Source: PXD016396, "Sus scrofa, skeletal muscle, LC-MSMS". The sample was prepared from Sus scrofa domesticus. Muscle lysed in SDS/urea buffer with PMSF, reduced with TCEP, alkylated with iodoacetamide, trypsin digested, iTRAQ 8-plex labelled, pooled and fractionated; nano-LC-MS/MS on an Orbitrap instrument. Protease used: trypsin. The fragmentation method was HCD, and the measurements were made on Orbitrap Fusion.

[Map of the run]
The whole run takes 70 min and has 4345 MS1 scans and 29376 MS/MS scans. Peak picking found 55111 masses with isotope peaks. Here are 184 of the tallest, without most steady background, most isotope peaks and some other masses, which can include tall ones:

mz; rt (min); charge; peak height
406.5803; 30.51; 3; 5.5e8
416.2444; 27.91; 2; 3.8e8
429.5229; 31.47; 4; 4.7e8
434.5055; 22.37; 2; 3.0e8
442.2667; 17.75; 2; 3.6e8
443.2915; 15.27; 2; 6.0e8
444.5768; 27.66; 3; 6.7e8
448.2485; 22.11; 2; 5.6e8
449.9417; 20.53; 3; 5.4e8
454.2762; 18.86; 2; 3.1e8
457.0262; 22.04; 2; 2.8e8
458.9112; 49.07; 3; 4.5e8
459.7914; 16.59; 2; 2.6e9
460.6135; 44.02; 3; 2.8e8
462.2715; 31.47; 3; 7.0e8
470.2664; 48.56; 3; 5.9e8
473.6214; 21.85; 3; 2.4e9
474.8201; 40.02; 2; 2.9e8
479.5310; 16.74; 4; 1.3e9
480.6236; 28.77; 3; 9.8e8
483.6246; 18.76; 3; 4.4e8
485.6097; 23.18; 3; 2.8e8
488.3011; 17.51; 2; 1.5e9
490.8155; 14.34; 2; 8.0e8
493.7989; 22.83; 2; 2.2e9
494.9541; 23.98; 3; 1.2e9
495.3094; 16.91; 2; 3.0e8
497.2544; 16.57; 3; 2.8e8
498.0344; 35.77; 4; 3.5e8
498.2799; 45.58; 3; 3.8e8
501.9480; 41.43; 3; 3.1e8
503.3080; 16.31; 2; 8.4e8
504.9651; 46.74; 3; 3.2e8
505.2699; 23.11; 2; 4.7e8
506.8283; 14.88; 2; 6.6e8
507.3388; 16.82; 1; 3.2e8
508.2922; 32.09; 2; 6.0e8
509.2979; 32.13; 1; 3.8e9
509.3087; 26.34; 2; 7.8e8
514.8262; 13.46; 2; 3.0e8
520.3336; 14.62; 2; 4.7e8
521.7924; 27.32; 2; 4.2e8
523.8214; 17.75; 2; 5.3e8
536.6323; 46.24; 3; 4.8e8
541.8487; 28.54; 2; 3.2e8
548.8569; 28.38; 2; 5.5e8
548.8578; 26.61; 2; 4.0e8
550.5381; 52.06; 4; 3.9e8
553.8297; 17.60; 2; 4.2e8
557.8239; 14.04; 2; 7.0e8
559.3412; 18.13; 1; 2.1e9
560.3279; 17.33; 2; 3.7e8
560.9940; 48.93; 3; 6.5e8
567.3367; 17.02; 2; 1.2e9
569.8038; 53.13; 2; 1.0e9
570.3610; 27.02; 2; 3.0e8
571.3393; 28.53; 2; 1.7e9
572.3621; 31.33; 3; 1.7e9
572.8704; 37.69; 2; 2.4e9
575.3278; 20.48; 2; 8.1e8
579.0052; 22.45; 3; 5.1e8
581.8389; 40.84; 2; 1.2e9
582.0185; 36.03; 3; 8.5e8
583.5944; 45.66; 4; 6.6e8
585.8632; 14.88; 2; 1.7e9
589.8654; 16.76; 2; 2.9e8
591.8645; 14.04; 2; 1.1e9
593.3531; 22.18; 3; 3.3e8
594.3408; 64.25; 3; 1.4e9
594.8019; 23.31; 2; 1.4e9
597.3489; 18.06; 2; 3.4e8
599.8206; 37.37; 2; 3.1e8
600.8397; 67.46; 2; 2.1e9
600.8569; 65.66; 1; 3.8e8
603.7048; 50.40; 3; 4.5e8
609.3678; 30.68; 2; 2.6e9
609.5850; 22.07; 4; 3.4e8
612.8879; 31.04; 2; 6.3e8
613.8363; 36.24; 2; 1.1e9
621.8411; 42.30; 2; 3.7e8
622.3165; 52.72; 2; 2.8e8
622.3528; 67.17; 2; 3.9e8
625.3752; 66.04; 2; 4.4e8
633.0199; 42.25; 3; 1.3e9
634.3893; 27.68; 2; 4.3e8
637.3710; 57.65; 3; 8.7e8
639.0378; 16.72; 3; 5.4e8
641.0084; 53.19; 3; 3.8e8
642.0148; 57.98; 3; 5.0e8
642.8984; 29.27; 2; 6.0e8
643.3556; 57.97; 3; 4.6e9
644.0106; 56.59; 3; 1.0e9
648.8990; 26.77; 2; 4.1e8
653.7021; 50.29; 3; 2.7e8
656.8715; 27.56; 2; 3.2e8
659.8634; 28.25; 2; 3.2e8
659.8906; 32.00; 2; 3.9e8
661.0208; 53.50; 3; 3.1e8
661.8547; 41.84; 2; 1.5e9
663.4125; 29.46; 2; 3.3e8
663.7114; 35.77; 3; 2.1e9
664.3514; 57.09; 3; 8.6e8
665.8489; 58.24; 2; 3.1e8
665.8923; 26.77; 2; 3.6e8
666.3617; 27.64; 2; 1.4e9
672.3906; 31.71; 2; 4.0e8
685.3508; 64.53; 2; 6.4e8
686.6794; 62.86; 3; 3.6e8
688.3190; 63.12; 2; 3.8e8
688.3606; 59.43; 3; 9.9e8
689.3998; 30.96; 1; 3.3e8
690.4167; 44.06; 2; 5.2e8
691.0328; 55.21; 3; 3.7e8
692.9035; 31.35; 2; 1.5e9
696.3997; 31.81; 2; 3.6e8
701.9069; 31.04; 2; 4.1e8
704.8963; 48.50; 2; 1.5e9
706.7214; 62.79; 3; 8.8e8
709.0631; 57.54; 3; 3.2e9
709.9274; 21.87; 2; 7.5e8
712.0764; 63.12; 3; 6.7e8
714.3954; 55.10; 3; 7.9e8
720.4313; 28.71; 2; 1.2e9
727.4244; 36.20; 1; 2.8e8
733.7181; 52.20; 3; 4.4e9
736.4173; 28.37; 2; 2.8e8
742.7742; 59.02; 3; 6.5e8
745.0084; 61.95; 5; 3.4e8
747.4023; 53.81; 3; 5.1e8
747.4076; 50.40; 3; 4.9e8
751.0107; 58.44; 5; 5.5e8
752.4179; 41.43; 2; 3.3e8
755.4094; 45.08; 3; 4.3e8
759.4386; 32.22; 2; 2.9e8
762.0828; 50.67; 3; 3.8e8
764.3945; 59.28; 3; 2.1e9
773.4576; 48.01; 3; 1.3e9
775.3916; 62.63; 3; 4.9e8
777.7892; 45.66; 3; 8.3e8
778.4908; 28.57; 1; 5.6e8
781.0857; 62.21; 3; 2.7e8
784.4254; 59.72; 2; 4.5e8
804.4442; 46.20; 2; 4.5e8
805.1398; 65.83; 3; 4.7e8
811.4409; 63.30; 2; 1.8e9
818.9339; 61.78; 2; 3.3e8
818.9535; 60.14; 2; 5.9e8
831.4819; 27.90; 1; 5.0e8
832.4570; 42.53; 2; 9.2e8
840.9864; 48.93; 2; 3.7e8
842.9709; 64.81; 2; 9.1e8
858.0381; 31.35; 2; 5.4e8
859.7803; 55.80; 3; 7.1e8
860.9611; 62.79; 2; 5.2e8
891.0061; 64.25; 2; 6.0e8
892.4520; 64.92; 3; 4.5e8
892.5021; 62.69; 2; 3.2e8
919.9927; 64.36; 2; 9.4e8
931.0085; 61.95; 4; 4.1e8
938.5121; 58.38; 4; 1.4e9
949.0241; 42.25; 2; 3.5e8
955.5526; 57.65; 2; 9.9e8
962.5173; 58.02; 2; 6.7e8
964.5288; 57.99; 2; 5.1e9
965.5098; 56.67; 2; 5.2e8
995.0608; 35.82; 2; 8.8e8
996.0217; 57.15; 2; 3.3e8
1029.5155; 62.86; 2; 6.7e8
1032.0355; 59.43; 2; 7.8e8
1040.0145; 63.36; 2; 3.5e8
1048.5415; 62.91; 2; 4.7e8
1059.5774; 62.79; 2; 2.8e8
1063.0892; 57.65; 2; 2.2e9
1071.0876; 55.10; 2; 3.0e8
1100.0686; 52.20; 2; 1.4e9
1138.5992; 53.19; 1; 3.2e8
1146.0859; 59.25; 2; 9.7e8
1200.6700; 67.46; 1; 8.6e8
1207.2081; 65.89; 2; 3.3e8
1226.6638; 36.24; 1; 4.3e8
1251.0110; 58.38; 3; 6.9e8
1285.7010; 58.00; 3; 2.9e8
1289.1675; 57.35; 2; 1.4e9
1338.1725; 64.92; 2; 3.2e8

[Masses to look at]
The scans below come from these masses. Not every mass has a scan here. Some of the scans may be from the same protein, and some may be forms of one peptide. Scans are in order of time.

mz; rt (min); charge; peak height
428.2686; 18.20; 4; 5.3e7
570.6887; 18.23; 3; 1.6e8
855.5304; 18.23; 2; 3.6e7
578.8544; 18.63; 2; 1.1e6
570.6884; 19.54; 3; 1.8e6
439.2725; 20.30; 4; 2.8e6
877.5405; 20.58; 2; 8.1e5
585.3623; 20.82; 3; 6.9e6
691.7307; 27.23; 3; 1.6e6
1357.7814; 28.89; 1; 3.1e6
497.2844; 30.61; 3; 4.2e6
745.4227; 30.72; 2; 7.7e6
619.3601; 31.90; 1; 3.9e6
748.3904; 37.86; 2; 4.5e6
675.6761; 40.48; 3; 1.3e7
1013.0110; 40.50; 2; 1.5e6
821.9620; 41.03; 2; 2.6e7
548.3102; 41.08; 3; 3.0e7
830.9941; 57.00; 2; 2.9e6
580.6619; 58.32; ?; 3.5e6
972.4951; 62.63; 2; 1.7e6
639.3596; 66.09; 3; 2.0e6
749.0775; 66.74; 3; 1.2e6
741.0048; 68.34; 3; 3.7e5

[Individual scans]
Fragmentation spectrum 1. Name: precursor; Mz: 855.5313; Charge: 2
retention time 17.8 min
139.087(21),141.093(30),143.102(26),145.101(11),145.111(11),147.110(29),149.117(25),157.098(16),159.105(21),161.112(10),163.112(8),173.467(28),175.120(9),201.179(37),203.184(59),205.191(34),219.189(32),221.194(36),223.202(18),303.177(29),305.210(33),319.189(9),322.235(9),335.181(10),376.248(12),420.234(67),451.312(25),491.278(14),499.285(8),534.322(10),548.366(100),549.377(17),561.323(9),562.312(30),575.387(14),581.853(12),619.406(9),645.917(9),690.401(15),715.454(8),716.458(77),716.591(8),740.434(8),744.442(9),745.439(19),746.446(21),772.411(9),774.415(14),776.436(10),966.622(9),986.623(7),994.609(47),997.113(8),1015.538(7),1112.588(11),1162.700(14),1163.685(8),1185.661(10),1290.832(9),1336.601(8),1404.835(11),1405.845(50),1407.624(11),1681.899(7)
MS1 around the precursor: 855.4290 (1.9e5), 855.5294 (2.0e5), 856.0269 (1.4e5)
Peptide candidates: {"[+304.2054]-DAAK[+304.2054]PAPK[+304.2054]": "secure"}
Matched peaks:
* 451.312 = y1
* 548.366 = y2
* 619.406 = y3
* 716.458 = y4
* 1290.832 = y7
* 645.917 = y7²⁺
* 420.234 = b1
* 491.278 = b2
* 562.312 = b3
* 994.609 = b4
* 1162.700 = b6
* 581.853 = b6²⁺
* 534.322 = a3
* 966.622 = a4
* 305.210 = cleaved tag

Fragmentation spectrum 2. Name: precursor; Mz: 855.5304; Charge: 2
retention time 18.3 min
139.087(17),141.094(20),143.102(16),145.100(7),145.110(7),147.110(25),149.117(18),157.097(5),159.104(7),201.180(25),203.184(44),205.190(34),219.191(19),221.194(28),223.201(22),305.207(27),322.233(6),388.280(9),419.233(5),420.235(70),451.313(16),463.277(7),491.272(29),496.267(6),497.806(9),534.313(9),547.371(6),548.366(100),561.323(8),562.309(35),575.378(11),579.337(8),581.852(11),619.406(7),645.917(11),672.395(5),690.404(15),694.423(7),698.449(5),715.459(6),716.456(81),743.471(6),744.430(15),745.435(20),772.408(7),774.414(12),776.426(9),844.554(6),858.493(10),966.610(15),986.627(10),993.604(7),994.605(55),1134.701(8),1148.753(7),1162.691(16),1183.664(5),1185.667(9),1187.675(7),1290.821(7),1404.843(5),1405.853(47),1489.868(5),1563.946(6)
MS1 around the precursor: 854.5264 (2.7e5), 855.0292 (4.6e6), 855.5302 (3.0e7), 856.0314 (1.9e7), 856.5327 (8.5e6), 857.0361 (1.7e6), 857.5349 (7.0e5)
The same precursor as scan 1 and at about the same time. The peaks in common include that scan's b6, b6²⁺, y1, y2, y3, y4, y7 and y7²⁺.
Peptide candidates: {"[+304.2054]-DAAK[+304.2054]PAPK[+304.2054]": "secure"}
Matched peaks:
* 451.313 = y1
* 548.366 = y2
* 619.406 = y3
* 716.456 = y4
* 1148.753 = y5
* 1290.821 = y7
* 645.917 = y7²⁺
* 420.235 = b1
* 491.272 = b2
* 562.309 = b3
* 994.605 = b4
* 497.806 = b4²⁺
* 1162.691 = b6
* 581.852 = b6²⁺
* 698.449 = y4-H2O
* 463.277 = a2
* 534.313 = a3
* 966.610 = a4
* 1134.701 = a6
* 575.378 = internal-AAK[+304.2054]
* 305.207 = cleaved tag

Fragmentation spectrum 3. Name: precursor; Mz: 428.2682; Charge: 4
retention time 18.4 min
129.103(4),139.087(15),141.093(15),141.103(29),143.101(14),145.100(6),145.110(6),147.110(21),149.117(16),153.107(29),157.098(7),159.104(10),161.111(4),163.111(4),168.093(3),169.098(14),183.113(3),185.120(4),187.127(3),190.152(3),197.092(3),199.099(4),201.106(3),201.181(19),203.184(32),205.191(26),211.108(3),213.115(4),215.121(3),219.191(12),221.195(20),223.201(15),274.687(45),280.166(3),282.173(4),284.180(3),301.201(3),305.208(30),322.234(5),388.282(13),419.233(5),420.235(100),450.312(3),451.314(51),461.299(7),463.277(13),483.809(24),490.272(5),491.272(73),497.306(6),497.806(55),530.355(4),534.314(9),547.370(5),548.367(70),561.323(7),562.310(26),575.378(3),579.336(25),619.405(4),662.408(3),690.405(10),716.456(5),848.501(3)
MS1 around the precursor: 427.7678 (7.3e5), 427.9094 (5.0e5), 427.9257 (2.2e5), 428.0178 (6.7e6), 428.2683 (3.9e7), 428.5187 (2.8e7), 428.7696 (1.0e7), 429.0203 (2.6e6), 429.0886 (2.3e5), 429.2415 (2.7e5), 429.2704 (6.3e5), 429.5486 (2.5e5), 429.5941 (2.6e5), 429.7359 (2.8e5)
Same neutral mass as scan 2, in a different charge state and at about the same time. Recurring here: that scan's b1, b2, b3, b4²⁺, y1, y2, y3 and y4.
Peptide candidates: {"[+304.2054]-DAAK[+304.2054]PAPK[+304.2054]": "secure"}
Matched peaks:
* 451.314 = y1
* 548.367 = y2
* 274.687 = y2²⁺
* 619.405 = y3
* 716.456 = y4
* 420.235 = b1
* 491.272 = b2
* 562.310 = b3
* 497.806 = b4²⁺
* 530.355 = y2-H2O
* 463.277 = a2
* 534.314 = a3
* 141.103 = internal-PA-CO
* 169.098 = internal-PA
* 575.378 = internal-AAK[+304.2054]
* 305.208 = cleaved tag

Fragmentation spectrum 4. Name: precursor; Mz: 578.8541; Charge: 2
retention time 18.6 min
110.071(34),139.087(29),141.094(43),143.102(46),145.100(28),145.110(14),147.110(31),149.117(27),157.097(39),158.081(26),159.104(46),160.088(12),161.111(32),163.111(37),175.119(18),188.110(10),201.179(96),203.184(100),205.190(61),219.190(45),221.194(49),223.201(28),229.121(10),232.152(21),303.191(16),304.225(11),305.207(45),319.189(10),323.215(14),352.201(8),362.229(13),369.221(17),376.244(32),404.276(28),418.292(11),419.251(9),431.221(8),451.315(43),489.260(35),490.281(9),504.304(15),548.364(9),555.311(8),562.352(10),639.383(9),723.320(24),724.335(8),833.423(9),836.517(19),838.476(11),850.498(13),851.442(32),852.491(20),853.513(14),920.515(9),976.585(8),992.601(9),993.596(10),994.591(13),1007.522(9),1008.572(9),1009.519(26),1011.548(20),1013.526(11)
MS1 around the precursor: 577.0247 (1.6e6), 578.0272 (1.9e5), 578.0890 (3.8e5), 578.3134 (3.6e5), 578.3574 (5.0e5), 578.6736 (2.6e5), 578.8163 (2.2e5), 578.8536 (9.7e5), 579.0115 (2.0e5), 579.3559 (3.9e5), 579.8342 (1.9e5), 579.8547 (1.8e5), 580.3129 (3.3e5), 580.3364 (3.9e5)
Peptide candidates: unidentified

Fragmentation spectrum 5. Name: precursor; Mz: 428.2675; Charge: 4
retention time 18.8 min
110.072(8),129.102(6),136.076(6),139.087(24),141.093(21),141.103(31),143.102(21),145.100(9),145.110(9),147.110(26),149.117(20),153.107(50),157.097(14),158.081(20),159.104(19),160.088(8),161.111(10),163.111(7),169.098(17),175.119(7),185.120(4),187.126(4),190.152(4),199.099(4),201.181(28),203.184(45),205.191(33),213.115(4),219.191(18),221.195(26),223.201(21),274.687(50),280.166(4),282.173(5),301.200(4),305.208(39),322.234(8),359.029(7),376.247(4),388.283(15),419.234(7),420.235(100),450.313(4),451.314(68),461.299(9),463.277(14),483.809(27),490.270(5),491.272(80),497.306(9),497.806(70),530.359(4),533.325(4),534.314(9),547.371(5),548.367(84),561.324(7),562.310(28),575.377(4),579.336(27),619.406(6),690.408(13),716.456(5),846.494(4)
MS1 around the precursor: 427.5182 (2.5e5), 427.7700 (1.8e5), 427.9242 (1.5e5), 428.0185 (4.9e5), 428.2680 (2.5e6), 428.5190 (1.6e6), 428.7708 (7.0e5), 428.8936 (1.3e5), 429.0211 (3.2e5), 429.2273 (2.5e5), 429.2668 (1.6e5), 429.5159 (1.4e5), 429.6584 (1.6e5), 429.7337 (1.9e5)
Same precursor as scan 3 and at about the same time. Recurring here: scan 3's b2, b3, b4²⁺, y1, y2, y2²⁺, y3 and y4.
Peptide candidates: {"[+304.2054]-DAAK[+304.2054]PAPK[+304.2054]": "secure"}
Matched peaks:
* 451.314 = y1
* 548.367 = y2
* 274.687 = y2²⁺
* 619.406 = y3
* 716.456 = y4
* 420.235 = b1
* 491.272 = b2
* 562.310 = b3
* 497.806 = b4²⁺
* 530.359 = y2-H2O
* 463.277 = a2
* 534.314 = a3
* 141.103 = internal-PA-CO
* 169.098 = internal-PA
* 575.377 = internal-AAK[+304.2054]
* 305.208 = cleaved tag

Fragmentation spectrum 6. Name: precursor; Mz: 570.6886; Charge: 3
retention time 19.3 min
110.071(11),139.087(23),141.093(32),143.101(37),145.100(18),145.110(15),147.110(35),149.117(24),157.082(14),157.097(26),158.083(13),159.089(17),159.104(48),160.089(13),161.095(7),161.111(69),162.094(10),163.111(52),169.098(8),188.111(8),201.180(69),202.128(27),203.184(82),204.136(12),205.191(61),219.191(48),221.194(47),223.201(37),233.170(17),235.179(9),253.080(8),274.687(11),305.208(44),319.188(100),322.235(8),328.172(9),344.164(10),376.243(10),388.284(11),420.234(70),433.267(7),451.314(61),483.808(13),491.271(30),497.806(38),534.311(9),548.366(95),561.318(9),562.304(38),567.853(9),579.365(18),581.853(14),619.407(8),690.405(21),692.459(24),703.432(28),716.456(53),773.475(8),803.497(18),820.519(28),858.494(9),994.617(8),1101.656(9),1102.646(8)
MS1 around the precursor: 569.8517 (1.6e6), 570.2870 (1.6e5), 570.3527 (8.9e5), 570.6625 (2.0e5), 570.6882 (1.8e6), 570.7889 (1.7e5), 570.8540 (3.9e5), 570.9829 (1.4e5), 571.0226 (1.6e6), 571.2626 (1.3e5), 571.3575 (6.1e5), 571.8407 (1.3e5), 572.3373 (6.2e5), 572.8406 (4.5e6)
The same neutral mass as scan 3, at another charge. The peaks in common include that scan's b2, b3, b4²⁺, y1, y2, y2²⁺, y3 and y4.
Peptide candidates: {"[+304.2054]-DAAK[+304.2054]PAPK[+304.2054]": "secure"}
Matched peaks:
* 451.314 = y1
* 548.366 = y2
* 274.687 = y2²⁺
* 619.407 = y3
* 716.456 = y4
* 420.234 = b1
* 491.271 = b2
* 562.304 = b3
* 994.617 = b4
* 497.806 = b4²⁺
* 581.853 = b6²⁺
* 534.311 = a3
* 305.208 = cleaved tag

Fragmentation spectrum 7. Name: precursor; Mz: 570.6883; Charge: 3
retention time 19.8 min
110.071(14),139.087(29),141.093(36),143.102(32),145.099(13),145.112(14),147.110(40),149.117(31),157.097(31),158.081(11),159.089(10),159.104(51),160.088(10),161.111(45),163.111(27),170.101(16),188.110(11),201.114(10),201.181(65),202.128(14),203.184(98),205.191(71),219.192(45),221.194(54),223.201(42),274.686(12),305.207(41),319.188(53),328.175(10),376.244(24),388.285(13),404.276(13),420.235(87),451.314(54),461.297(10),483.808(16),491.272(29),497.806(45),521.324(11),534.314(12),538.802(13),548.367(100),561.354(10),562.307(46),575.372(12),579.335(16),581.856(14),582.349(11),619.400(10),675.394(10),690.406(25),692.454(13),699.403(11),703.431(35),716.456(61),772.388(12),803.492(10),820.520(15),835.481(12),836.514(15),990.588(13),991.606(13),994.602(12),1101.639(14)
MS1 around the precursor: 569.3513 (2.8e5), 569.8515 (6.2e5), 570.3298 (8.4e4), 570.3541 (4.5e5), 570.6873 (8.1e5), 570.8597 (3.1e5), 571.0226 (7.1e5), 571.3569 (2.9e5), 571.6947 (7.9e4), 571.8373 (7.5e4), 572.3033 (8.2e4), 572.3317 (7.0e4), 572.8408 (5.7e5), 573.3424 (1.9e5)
The same neutral mass as scan 3, in a different charge state. The peaks in common include scan 3's b2, b3, b4²⁺, y1, y2, y2²⁺, y3 and y4.
Peptide candidates: {"[+304.2054]-DAAK[+304.2054]PAPK[+304.2054]": "secure"}
Matched peaks:
* 451.314 = y1
* 548.367 = y2
* 274.686 = y2²⁺
* 619.400 = y3
* 716.456 = y4
* 420.235 = b1
* 491.272 = b2
* 562.307 = b3
* 994.602 = b4
* 497.806 = b4²⁺
* 581.856 = b6²⁺
* 534.314 = a3
* 575.372 = internal-AAK[+304.2054]
* 305.207 = cleaved tag

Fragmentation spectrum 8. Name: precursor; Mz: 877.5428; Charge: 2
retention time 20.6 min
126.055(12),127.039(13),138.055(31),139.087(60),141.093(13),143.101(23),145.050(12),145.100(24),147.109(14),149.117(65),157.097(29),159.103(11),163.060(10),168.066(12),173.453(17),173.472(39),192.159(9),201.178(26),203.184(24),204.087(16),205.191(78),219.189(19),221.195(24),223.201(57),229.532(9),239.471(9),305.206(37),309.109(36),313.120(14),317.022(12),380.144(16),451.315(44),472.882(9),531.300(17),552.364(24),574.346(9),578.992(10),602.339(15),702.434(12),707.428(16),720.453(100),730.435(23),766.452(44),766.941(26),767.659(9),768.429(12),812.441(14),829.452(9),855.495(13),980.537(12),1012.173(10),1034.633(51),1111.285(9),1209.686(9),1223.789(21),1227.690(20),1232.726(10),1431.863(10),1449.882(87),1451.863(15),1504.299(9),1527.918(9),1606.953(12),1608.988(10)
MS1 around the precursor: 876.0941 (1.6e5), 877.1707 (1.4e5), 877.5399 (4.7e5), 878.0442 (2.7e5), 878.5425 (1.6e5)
Peptide candidates: {"[+304.2054]-PEAK[+304.2054]PATK[+304.2054]": "secure"}
Matched peaks:
* 451.315 = y1
* 552.364 = y2
* 720.453 = y4
* 1223.789 = y6
* 531.300 = b2
* 602.339 = b3
* 1034.633 = b4
* 702.434 = y4-H2O
* 574.346 = a3

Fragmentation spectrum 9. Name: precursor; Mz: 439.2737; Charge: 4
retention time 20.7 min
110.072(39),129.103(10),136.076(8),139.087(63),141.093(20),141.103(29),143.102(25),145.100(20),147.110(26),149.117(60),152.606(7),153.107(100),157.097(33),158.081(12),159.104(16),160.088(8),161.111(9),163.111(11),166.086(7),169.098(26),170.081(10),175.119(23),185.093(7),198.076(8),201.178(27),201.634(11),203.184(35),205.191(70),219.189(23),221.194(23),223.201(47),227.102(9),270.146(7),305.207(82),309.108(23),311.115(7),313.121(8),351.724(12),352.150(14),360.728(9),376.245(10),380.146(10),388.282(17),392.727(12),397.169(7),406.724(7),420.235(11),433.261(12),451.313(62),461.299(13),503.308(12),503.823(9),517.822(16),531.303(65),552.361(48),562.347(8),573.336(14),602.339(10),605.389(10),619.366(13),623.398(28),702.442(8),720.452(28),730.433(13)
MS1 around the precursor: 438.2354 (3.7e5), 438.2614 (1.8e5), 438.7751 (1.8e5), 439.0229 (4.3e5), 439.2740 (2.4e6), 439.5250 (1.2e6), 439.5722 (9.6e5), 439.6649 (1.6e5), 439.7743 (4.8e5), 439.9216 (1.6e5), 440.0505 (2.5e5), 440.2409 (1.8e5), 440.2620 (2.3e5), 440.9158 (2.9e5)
Same neutral mass as scan 8, in a different charge state and at about the same time. Recurring here: that scan's b2, b3, y1, y2 and y4.
Peptide candidates: {"[+304.2054]-PEAK[+304.2054]PATK[+304.2054]": "secure"}
Matched peaks:
* 451.313 = y1
* 552.361 = y2
* 623.398 = y3
* 720.452 = y4
* 360.728 = y4²⁺
* 531.303 = b2
* 602.339 = b3
* 517.822 = b4²⁺
* 605.389 = y3-H2O
* 702.442 = y4-H2O
* 351.724 = y4-H2O²⁺
* 503.308 = a2
* 730.433 = internal-EAK[+304.2054]P

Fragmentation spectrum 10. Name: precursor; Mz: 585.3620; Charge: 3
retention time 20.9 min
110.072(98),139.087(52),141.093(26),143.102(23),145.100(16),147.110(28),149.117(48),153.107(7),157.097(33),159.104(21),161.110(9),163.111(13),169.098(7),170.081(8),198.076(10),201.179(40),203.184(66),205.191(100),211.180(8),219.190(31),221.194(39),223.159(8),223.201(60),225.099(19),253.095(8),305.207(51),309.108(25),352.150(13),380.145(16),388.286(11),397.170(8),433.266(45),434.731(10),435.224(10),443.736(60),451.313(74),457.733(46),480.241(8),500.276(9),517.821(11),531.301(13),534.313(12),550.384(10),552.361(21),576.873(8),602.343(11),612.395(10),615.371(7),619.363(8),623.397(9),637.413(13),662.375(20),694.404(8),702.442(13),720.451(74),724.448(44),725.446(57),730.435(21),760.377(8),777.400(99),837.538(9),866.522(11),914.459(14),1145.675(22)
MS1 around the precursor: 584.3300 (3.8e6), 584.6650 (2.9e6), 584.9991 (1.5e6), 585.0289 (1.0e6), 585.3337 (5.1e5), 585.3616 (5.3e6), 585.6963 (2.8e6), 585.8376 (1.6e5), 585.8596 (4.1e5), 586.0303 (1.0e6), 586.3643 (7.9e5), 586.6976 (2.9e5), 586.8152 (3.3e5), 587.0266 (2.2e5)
The same neutral mass as scan 9, in a different charge state and at about the same time. Recurring here: scan 9's b2, b3, b4²⁺, y1, y2, y3 and y4.
Peptide candidates: {"[+304.2054]-PEAK[+304.2054]PATK[+304.2054]": "probable"}
Matched peaks:
* 451.313 = y1
* 552.361 = y2
* 623.397 = y3
* 720.451 = y4
* 576.873 = y5²⁺
* 612.395 = y6²⁺
* 531.301 = b2
* 602.343 = b3
* 517.821 = b4²⁺
* 702.442 = y4-H2O
* 305.207 = cleaved tag
Apparently also in the isolation window: [+304.2054]-QTQDHISSVK[+304.2054], charge 3, m/z 584.33; its peaks: b2 534.313, y2 550.384, y3 637.413, b3 662.375, y4 724.448, b4 777.400, b5 914.459

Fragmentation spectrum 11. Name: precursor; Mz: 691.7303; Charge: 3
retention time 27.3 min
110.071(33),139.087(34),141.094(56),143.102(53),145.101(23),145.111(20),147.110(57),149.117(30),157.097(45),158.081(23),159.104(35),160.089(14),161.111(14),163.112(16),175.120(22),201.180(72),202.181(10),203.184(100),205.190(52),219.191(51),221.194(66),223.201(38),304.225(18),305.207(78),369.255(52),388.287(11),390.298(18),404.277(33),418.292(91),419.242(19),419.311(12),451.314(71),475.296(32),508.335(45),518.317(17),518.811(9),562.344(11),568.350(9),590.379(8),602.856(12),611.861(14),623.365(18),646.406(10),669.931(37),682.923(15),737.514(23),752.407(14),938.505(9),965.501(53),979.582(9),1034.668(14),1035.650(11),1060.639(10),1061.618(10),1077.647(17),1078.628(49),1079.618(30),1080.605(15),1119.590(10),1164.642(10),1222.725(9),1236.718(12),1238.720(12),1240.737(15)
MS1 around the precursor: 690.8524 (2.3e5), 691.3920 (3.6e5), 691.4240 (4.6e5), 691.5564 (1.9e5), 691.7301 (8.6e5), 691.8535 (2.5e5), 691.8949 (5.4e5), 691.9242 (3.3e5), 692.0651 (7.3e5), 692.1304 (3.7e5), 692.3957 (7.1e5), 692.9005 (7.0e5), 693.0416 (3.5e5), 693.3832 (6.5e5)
Peptide candidates: {"[+304.2054]-K[+304.2054]PDSVSVEN[+0.9840]GK[+304.2054]": "secure"}
Matched peaks:
* 451.314 = y1
* 508.335 = y2
* 623.365 = y3
* 752.407 = y4
* 938.505 = y6
* 737.514 = b1
* 369.255 = b1²⁺
* 475.296 = b3²⁺
* 518.811 = b4²⁺
* 568.350 = b5²⁺
* 1222.725 = b6
* 611.861 = b6²⁺
* 602.856 = b6-H2O²⁺

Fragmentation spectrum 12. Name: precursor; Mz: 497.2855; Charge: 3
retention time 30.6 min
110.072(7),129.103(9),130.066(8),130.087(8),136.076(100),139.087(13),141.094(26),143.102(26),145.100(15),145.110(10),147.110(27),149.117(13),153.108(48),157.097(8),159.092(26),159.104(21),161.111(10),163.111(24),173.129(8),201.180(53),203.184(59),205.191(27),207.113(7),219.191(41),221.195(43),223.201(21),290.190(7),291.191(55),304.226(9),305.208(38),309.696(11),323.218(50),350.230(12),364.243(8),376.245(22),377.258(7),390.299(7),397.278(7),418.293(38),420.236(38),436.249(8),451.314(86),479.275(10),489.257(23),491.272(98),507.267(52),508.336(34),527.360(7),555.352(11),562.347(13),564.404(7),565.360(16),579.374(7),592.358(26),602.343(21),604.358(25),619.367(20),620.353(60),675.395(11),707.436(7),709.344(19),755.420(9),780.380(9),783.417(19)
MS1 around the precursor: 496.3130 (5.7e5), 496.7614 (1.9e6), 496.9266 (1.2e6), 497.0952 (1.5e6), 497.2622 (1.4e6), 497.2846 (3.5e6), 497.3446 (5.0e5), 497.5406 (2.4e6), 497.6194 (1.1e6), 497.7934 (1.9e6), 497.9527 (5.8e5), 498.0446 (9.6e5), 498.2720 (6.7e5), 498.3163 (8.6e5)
Peptide candidates: {"[+304.2054]-DSLYAQGK[+304.2054]": "secure"}
Matched peaks:
* 451.314 = y1
* 508.336 = y2
* 707.436 = y4
* 420.236 = b1
* 507.267 = b2
* 620.353 = b3
* 783.417 = b4
* 619.367 = y3-NH3
* 489.257 = b2-H2O
* 602.343 = b3-H2O
* 479.275 = a2
* 592.358 = a3
* 755.420 = a4
* 136.076 = immonium Y
* 305.208 = cleaved tag

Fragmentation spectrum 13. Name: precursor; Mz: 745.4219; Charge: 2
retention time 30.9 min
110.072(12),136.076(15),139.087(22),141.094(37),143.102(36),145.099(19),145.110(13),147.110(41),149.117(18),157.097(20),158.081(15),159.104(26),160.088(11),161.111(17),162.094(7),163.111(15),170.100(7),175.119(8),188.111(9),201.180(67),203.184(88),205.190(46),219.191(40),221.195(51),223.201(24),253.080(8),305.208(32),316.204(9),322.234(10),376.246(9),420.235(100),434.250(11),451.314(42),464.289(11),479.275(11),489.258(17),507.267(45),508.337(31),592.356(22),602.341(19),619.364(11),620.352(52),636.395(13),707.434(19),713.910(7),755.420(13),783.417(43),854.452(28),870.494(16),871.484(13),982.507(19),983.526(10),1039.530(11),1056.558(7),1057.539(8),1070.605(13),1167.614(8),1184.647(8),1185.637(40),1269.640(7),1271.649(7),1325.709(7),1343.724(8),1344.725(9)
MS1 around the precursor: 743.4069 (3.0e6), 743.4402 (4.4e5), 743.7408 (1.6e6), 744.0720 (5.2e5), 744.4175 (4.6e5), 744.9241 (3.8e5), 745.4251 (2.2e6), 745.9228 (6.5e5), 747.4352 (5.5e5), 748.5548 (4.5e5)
The same neutral mass as scan 12, at another charge and at about the same time. Recurring here: scan 12's b1, b2, b3, b4, y1, y2 and y4.
Peptide candidates: {"[+304.2054]-DSLYAQGK[+304.2054]": "secure"}
Matched peaks:
* 451.314 = y1
* 508.337 = y2
* 636.395 = y3
* 707.434 = y4
* 870.494 = y5
* 1070.605 = y7
* 420.235 = b1
* 507.267 = b2
* 620.352 = b3
* 783.417 = b4
* 854.452 = b5
* 982.507 = b6
* 1039.530 = b7
* 619.364 = y3-NH3
* 489.258 = b2-H2O
* 602.341 = b3-H2O
* 479.275 = a2
* 592.356 = a3
* 755.420 = a4
* 136.076 = immonium Y

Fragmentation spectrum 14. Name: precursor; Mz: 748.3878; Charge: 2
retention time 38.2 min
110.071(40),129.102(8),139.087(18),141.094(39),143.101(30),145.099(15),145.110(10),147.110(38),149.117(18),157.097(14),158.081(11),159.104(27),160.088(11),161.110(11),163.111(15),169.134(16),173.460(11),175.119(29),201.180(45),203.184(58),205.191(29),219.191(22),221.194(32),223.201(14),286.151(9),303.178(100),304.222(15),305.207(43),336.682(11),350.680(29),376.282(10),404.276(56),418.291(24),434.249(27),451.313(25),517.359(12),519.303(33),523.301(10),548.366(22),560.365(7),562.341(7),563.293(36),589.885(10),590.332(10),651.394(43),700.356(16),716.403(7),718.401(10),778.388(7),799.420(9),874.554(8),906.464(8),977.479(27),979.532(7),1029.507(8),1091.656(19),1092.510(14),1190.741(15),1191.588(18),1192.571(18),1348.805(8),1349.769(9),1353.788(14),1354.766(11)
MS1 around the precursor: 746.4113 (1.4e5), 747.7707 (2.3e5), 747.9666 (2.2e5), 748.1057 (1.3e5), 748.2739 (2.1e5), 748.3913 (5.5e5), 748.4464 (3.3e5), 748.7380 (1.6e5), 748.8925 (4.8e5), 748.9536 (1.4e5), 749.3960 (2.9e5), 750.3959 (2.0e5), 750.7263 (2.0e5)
Peptide candidates: {"[+304.2054]-VDAQFGGVDQR": "secure"}
Matched peaks:
* 175.119 = y1
* 303.178 = y2
* 778.388 = y7
* 977.479 = y9
* 1092.510 = y10
* 404.276 = b1
* 519.303 = b2
* 718.401 = b4
* 979.532 = b7
* 286.151 = y2-NH3
* 376.282 = a1
* 562.341 = a3

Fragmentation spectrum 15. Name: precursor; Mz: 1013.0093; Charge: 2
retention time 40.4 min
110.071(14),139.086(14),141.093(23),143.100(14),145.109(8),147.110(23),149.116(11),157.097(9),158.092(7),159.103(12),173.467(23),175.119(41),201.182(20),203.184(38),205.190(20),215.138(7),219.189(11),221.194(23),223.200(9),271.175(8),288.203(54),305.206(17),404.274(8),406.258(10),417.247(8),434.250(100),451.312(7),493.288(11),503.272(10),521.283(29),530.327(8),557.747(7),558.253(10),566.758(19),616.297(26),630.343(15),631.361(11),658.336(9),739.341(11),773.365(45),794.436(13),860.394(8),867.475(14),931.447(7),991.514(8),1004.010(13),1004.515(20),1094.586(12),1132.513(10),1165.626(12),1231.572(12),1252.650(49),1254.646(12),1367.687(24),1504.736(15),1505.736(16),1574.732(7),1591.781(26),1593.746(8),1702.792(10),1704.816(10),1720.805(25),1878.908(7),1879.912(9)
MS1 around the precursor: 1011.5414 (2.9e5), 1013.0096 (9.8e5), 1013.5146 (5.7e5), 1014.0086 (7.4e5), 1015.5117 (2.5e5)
Peptide candidates: {"[+304.2054]-ESHDSASNVYTLELR": "secure"}
Matched peaks:
* 175.119 = y1
* 288.203 = y2
* 417.247 = y3
* 530.327 = y4
* 794.436 = y6
* 1094.586 = y9
* 1165.626 = y10
* 1252.650 = y11
* 1367.687 = y12
* 1504.736 = y13
* 1591.781 = y14
* 434.250 = b1
* 521.283 = b2
* 658.336 = b3
* 773.365 = b4
* 860.394 = b5
* 931.447 = b6
* 1132.513 = b8
* 566.758 = b8²⁺
* 1231.572 = b9
* 616.297 = b9²⁺
* 158.092 = y1-NH3
* 271.175 = y2-NH3
* 1574.732 = y14-NH3
* 503.272 = b2-H2O
* 557.747 = b8-H2O²⁺
* 558.253 = b8-NH3²⁺
* 739.341 = b11-H2O²⁺
* 1720.805 = b13-NH3
* 406.258 = a1
* 493.288 = a2
* 630.343 = a3
* 1004.010 = p-H2O²⁺
* 1004.515 = p-NH3²⁺
* 215.138 = internal-TL
* 110.071 = immonium H
* 1505.736 = y13+i

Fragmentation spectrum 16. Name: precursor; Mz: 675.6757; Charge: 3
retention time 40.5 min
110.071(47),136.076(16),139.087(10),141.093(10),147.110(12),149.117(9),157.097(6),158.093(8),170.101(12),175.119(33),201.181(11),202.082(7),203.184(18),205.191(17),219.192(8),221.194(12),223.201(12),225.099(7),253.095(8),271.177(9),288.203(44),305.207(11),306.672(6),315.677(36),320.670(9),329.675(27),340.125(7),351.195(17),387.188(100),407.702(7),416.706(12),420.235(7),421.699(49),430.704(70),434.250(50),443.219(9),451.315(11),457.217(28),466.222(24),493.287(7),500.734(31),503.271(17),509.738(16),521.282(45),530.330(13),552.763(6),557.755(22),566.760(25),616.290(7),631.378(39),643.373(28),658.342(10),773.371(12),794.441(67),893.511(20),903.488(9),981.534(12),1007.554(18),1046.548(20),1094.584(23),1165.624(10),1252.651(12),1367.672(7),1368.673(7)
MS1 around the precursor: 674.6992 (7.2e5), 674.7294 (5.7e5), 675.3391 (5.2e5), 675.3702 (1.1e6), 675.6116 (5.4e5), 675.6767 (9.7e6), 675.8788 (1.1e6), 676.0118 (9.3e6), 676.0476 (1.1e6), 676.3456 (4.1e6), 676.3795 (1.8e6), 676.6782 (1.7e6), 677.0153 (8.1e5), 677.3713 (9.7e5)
The same neutral mass as scan 15, at another charge and at about the same time. Shared peaks include that scan's y1, y2, y4, y6, y9, y10, y11 and y12.
Peptide candidates: {"[+304.2054]-ESHDSASNVYTLELR": "secure"}
Matched peaks:
* 175.119 = y1
* 288.203 = y2
* 530.330 = y4
* 631.378 = y5
* 794.441 = y6
* 893.511 = y7
* 1007.554 = y8
* 1094.584 = y9
* 1165.624 = y10
* 1252.651 = y11
* 1367.672 = y12
* 434.250 = b1
* 521.282 = b2
* 658.342 = b3
* 329.675 = b3²⁺
* 773.371 = b4
* 387.188 = b4²⁺
* 430.704 = b5²⁺
* 466.222 = b6²⁺
* 509.738 = b7²⁺
* 566.760 = b8²⁺
* 616.290 = b9²⁺
* 158.093 = y1-NH3
* 271.177 = y2-NH3
* 503.271 = b2-H2O
* 320.670 = b3-H2O²⁺
* 421.699 = b5-H2O²⁺
* 457.217 = b6-H2O²⁺
* 500.734 = b7-H2O²⁺
* 557.755 = b8-H2O²⁺
* 493.287 = a2
* 202.082 = internal-SN
* 225.099 = internal-SH
* 253.095 = internal-HD
* 340.125 = internal-SHD
* 110.071 = immonium H
* 136.076 = immonium Y
* 1368.673 = y12+i

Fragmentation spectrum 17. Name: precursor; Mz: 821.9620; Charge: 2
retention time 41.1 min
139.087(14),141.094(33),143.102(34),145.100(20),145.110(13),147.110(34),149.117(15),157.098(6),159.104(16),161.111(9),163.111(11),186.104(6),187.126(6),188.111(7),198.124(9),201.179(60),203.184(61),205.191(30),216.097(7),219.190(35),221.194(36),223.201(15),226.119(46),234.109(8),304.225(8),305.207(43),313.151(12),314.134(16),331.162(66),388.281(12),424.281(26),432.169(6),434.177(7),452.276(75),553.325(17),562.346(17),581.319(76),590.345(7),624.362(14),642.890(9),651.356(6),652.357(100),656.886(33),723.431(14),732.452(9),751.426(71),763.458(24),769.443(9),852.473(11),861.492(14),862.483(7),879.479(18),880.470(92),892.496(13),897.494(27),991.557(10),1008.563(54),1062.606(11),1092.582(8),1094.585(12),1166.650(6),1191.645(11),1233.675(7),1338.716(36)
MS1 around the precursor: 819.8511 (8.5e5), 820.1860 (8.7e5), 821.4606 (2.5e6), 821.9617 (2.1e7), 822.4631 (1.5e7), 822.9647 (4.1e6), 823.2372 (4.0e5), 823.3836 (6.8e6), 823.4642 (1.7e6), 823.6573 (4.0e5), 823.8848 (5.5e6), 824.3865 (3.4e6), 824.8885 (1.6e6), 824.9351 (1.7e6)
Peptide candidates: {"[+304.2054]-FEAVEK[+304.2054]PQS": "secure"}
Matched peaks:
* 234.109 = y2
* 331.162 = y3
* 763.458 = y4
* 892.496 = y5
* 991.557 = y6
* 1062.606 = y7
* 1191.645 = y8
* 452.276 = b1
* 581.319 = b2
* 652.357 = b3
* 751.426 = b4
* 880.470 = b5
* 656.886 = b6²⁺
* 769.443 = b8²⁺
* 216.097 = y2-H2O
* 313.151 = y3-H2O
* 314.134 = y3-NH3
* 424.281 = a1
* 553.325 = a2
* 624.362 = a3
* 723.431 = a4
* 852.473 = a5
* 198.124 = internal-PQ-CO
* 226.119 = internal-PQ
* 562.346 = internal-EK[+304.2054]
* 732.452 = internal-AVEK[+304.2054]

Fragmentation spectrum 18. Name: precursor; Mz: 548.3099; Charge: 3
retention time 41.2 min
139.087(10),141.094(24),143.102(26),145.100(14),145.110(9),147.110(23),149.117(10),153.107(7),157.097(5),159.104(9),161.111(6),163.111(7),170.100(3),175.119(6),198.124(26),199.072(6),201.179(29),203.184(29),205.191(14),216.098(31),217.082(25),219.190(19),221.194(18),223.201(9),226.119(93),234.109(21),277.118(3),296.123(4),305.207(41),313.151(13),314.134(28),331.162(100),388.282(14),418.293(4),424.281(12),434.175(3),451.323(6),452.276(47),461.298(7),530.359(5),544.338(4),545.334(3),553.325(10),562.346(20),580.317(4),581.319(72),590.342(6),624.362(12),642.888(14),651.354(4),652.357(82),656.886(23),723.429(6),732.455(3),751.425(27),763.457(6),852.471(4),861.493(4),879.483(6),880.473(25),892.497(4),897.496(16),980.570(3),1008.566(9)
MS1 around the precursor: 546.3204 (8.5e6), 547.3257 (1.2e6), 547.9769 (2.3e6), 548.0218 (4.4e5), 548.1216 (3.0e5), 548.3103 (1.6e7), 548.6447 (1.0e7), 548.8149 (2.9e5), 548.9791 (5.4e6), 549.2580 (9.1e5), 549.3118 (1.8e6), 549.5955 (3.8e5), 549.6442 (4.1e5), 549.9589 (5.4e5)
Same neutral mass as scan 17, at another charge and at about the same time. The peaks in common include scan 17's b3, b4, b5, b6²⁺, y2, y3, y4 and y5.
Peptide candidates: {"[+304.2054]-FEAVEK[+304.2054]PQS": "secure"}
Matched peaks:
* 234.109 = y2
* 331.162 = y3
* 763.457 = y4
* 892.497 = y5
* 452.276 = b1
* 581.319 = b2
* 652.357 = b3
* 751.425 = b4
* 880.473 = b5
* 656.886 = b6²⁺
* 216.098 = y2-H2O
* 217.082 = y2-NH3
* 313.151 = y3-H2O
* 314.134 = y3-NH3
* 424.281 = a1
* 553.325 = a2
* 624.362 = a3
* 723.429 = a4
* 852.471 = a5
* 198.124 = internal-PQ-CO
* 226.119 = internal-PQ
* 530.359 = internal-K[+304.2054]P
* 544.338 = internal-EK[+304.2054]-H2O
* 562.346 = internal-EK[+304.2054]
* 732.455 = internal-AVEK[+304.2054]

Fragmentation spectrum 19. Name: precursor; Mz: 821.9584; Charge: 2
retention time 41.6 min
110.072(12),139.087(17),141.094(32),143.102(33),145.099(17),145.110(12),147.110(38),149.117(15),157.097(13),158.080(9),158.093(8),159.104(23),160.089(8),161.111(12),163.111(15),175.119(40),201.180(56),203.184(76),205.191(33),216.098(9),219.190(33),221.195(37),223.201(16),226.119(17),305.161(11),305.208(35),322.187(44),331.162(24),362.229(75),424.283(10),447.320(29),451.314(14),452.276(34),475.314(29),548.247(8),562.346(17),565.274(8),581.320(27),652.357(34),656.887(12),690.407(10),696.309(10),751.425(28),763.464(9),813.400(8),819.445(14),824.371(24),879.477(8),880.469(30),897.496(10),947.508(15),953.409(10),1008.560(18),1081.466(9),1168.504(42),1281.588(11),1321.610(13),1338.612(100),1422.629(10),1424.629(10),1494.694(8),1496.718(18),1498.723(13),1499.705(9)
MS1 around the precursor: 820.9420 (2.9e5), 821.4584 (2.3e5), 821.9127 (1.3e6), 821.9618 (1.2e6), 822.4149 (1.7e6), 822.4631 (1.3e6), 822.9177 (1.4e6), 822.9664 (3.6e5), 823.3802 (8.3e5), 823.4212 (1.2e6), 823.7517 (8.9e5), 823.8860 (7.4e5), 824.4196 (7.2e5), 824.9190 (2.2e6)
The same neutral mass as scan 18, in a different charge state and at about the same time. The peaks in common include scan 18's b1, b2, b3, b4, b5, b6²⁺, y3 and y4.
Peptide candidates: {"[+304.2054]-FEAVEK[+304.2054]PQS": "secure"}
Matched peaks:
* 331.162 = y3
* 763.464 = y4
* 452.276 = b1
* 581.320 = b2
* 652.357 = b3
* 751.425 = b4
* 880.469 = b5
* 656.887 = b6²⁺
* 216.098 = y2-H2O
* 424.283 = a1
Apparently also in the isolation window: [+304.2054]-GISQEQMNEFR, charge 2, m/z 821.91; its peaks: y1 175.119, y2 322.187, b2 475.314, b3 562.346, y4 565.274, b4 690.407, y5 696.309, b5 819.445, y6 824.371, b6 947.508, y7 953.409, y8 1081.466, y9 1168.504, y10 1281.588

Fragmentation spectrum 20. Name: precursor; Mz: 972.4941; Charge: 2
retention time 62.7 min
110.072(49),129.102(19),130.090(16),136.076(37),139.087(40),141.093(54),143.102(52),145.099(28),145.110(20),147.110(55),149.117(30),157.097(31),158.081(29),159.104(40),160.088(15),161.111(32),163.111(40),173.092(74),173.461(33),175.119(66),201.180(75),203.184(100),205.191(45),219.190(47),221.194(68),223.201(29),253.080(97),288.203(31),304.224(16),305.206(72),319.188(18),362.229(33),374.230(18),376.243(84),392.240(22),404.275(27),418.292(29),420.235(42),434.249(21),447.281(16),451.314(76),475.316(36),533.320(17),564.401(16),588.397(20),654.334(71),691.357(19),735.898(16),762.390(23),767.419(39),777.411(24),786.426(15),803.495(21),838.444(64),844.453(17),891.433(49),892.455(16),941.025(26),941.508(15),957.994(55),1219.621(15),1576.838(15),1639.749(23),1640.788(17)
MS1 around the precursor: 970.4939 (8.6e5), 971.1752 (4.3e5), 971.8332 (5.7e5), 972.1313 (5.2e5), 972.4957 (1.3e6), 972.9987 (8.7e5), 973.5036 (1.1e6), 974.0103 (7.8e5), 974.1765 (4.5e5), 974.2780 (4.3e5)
Peptide candidates: {"[+304.2054]-AASYFFDGSSYAVVR": "probable"}
Matched peaks:
* 175.119 = y1
* 838.444 = y8
* 844.453 = b5
* 136.076 = immonium Y

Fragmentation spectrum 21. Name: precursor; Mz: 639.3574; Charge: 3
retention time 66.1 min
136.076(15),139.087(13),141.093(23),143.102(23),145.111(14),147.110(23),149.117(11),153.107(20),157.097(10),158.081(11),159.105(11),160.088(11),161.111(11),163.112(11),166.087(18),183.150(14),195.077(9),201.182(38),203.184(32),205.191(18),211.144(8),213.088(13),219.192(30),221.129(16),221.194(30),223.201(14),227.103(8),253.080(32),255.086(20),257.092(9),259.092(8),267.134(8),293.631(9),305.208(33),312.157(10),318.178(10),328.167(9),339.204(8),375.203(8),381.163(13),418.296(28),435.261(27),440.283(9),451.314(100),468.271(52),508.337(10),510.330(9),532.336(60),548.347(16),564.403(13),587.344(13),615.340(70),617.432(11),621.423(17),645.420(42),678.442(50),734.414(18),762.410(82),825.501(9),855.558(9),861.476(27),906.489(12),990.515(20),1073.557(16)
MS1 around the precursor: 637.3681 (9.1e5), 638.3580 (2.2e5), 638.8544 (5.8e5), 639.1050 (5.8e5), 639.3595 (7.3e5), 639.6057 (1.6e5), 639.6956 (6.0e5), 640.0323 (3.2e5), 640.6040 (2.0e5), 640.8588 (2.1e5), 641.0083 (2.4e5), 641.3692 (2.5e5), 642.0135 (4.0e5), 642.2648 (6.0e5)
Peptide candidates: {"[+304.2054]-YFFVETFGGLK[+304.2054]": "secure"}
Matched peaks:
* 451.314 = y1
* 564.403 = y2
* 621.423 = y3
* 678.442 = y4
* 825.501 = y5
* 468.271 = b1
* 615.340 = b2
* 762.410 = b3
* 861.476 = b4
* 990.515 = b5
* 1073.557 = b6-H2O
* 440.283 = a1
* 587.344 = a2
* 734.414 = a3
* 375.203 = internal-FGGL
* 136.076 = immonium Y
* 305.208 = cleaved tag

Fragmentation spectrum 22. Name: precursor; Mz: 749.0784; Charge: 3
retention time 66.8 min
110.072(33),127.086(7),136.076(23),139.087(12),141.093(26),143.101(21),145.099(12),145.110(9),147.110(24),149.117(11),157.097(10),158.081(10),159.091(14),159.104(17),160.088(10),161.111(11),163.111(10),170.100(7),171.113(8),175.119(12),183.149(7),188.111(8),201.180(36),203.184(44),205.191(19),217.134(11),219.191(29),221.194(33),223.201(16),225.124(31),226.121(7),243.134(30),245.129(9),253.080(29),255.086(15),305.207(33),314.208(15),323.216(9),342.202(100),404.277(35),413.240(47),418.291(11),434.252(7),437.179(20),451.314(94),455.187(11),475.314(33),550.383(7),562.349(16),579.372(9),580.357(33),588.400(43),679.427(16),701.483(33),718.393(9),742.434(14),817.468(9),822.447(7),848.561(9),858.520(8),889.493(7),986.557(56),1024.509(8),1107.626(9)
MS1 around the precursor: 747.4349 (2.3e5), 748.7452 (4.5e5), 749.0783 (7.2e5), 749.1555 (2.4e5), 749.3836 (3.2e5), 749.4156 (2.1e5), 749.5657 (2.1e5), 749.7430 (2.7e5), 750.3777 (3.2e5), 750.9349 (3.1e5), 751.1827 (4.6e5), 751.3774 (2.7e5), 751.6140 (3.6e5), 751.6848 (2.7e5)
Peptide candidates: {"[+304.2054]-VALLFSDGLDDDVEK[+304.2054] selected as M+1": "secure"}
Matched peaks:
* 451.314 = y1
* 580.357 = y2
* 679.427 = y3
* 1024.509 = y6
* 404.277 = b1
* 475.314 = b2
* 588.400 = b3
* 701.483 = b4
* 848.561 = b5
* 1107.626 = b8
* 562.349 = y2-H2O

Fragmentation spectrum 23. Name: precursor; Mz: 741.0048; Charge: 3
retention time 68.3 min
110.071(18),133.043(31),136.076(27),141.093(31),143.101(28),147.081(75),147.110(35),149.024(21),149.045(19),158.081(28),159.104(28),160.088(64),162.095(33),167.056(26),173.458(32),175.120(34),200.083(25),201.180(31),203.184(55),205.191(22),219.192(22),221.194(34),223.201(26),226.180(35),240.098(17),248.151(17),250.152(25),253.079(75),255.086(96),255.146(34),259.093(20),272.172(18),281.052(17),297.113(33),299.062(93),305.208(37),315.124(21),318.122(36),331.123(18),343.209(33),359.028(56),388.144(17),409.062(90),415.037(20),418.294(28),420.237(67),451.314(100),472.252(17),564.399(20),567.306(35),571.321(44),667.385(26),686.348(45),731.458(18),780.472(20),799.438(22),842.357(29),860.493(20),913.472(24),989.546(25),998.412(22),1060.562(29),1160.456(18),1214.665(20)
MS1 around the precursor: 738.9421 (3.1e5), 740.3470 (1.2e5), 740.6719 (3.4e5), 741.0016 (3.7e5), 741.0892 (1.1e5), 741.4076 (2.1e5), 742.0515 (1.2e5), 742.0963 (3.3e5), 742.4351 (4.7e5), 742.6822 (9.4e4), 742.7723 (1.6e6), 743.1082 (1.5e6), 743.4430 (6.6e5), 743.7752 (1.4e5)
Peptide candidates: {"[+304.2054]-DFC[+57.0215]DSC[+57.0215]AFNIDVEAPR selected as M+1": "secure"}
Matched peaks:
* 175.120 = y1
* 272.172 = y2
* 343.209 = y3
* 472.252 = y4
* 571.321 = y5
* 686.348 = y6
* 799.438 = y7
* 913.472 = y8
* 1060.562 = y9
* 420.237 = b1
* 567.306 = b2
* 842.357 = b4
* 1160.456 = b7
* 255.146 = y2-NH3
* 133.043 = immonium C(cam)

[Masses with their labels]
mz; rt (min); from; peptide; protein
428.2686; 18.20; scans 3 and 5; [+304.2054]-DAAK[+304.2054]PAPK[+304.2054]; MYBPC2
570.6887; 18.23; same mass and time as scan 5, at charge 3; [+304.2054]-DAAK[+304.2054]PAPK[+304.2054]; MYBPC2
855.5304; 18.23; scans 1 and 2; [+304.2054]-DAAK[+304.2054]PAPK[+304.2054]; MYBPC2
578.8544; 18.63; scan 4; not assigned; -
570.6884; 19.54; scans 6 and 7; [+304.2054]-DAAK[+304.2054]PAPK[+304.2054]; MYBPC2
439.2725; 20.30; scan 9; [+304.2054]-PEAK[+304.2054]PATK[+304.2054]; MYBPC2
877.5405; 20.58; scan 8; [+304.2054]-PEAK[+304.2054]PATK[+304.2054]; MYBPC2
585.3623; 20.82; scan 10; [+304.2054]-PEAK[+304.2054]PATK[+304.2054]; MYBPC2
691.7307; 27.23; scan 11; [+304.2054]-K[+304.2054]PDSVSVEN[+0.9840]GK[+304.2054]; MYBPC2
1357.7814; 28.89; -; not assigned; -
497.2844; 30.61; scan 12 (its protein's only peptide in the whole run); [+304.2054]-DSLYAQGK[+304.2054]; RPL36A (rests on one peptide)
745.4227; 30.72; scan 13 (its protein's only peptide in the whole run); [+304.2054]-DSLYAQGK[+304.2054]; RPL36A (rests on one peptide)
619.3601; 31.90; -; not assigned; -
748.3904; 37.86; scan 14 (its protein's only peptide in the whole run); [+304.2054]-VDAQFGGVDQR; FNDC5 (rests on one peptide)
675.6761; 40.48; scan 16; [+304.2054]-ESHDSASNVYTLELR; MYBPC2
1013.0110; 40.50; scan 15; [+304.2054]-ESHDSASNVYTLELR; MYBPC2
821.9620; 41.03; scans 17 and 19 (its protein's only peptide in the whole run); [+304.2054]-FEAVEK[+304.2054]PQS; ATP5PF (rests on one peptide)
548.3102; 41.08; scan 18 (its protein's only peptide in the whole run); [+304.2054]-FEAVEK[+304.2054]PQS; ATP5PF (rests on one peptide)
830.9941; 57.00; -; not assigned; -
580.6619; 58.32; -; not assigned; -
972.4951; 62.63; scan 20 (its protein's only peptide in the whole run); [+304.2054]-AASYFFDGSSYAVVR; Laminin subunit alpha-4 (A0A4X1V4N3) (rests on one peptide)
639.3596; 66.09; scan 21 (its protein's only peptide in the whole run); [+304.2054]-YFFVETFGGLK[+304.2054]; COL6A6 (rests on one peptide)
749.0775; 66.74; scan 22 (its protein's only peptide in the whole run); [+304.2054]-VALLFSDGLDDDVEK[+304.2054] selected as M+1; COL6A6 (rests on one peptide)
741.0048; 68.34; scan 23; [+304.2054]-DFC[+57.0215]DSC[+57.0215]AFNIDVEAPR selected as M+1; MYBPC2

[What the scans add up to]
- Scans 1, 2, 3, 5, 6, 7, 8, 9, 10, 11, 15, 16 and 23: 5 peptides of Myosin-binding protein C, fast-type (MYBPC2, A0A8D1P080). These scans cover residues 2-9, 16-23, 57-67, 108-122 and 142-157 of its 1184 residues.
- Scans 21 and 22: 2 peptides of Collagen type VI alpha 6 chain (COL6A6, A0A4X1UYQ5). These scans cover residues 964-974 and 1296-1310 of its 2268 residues.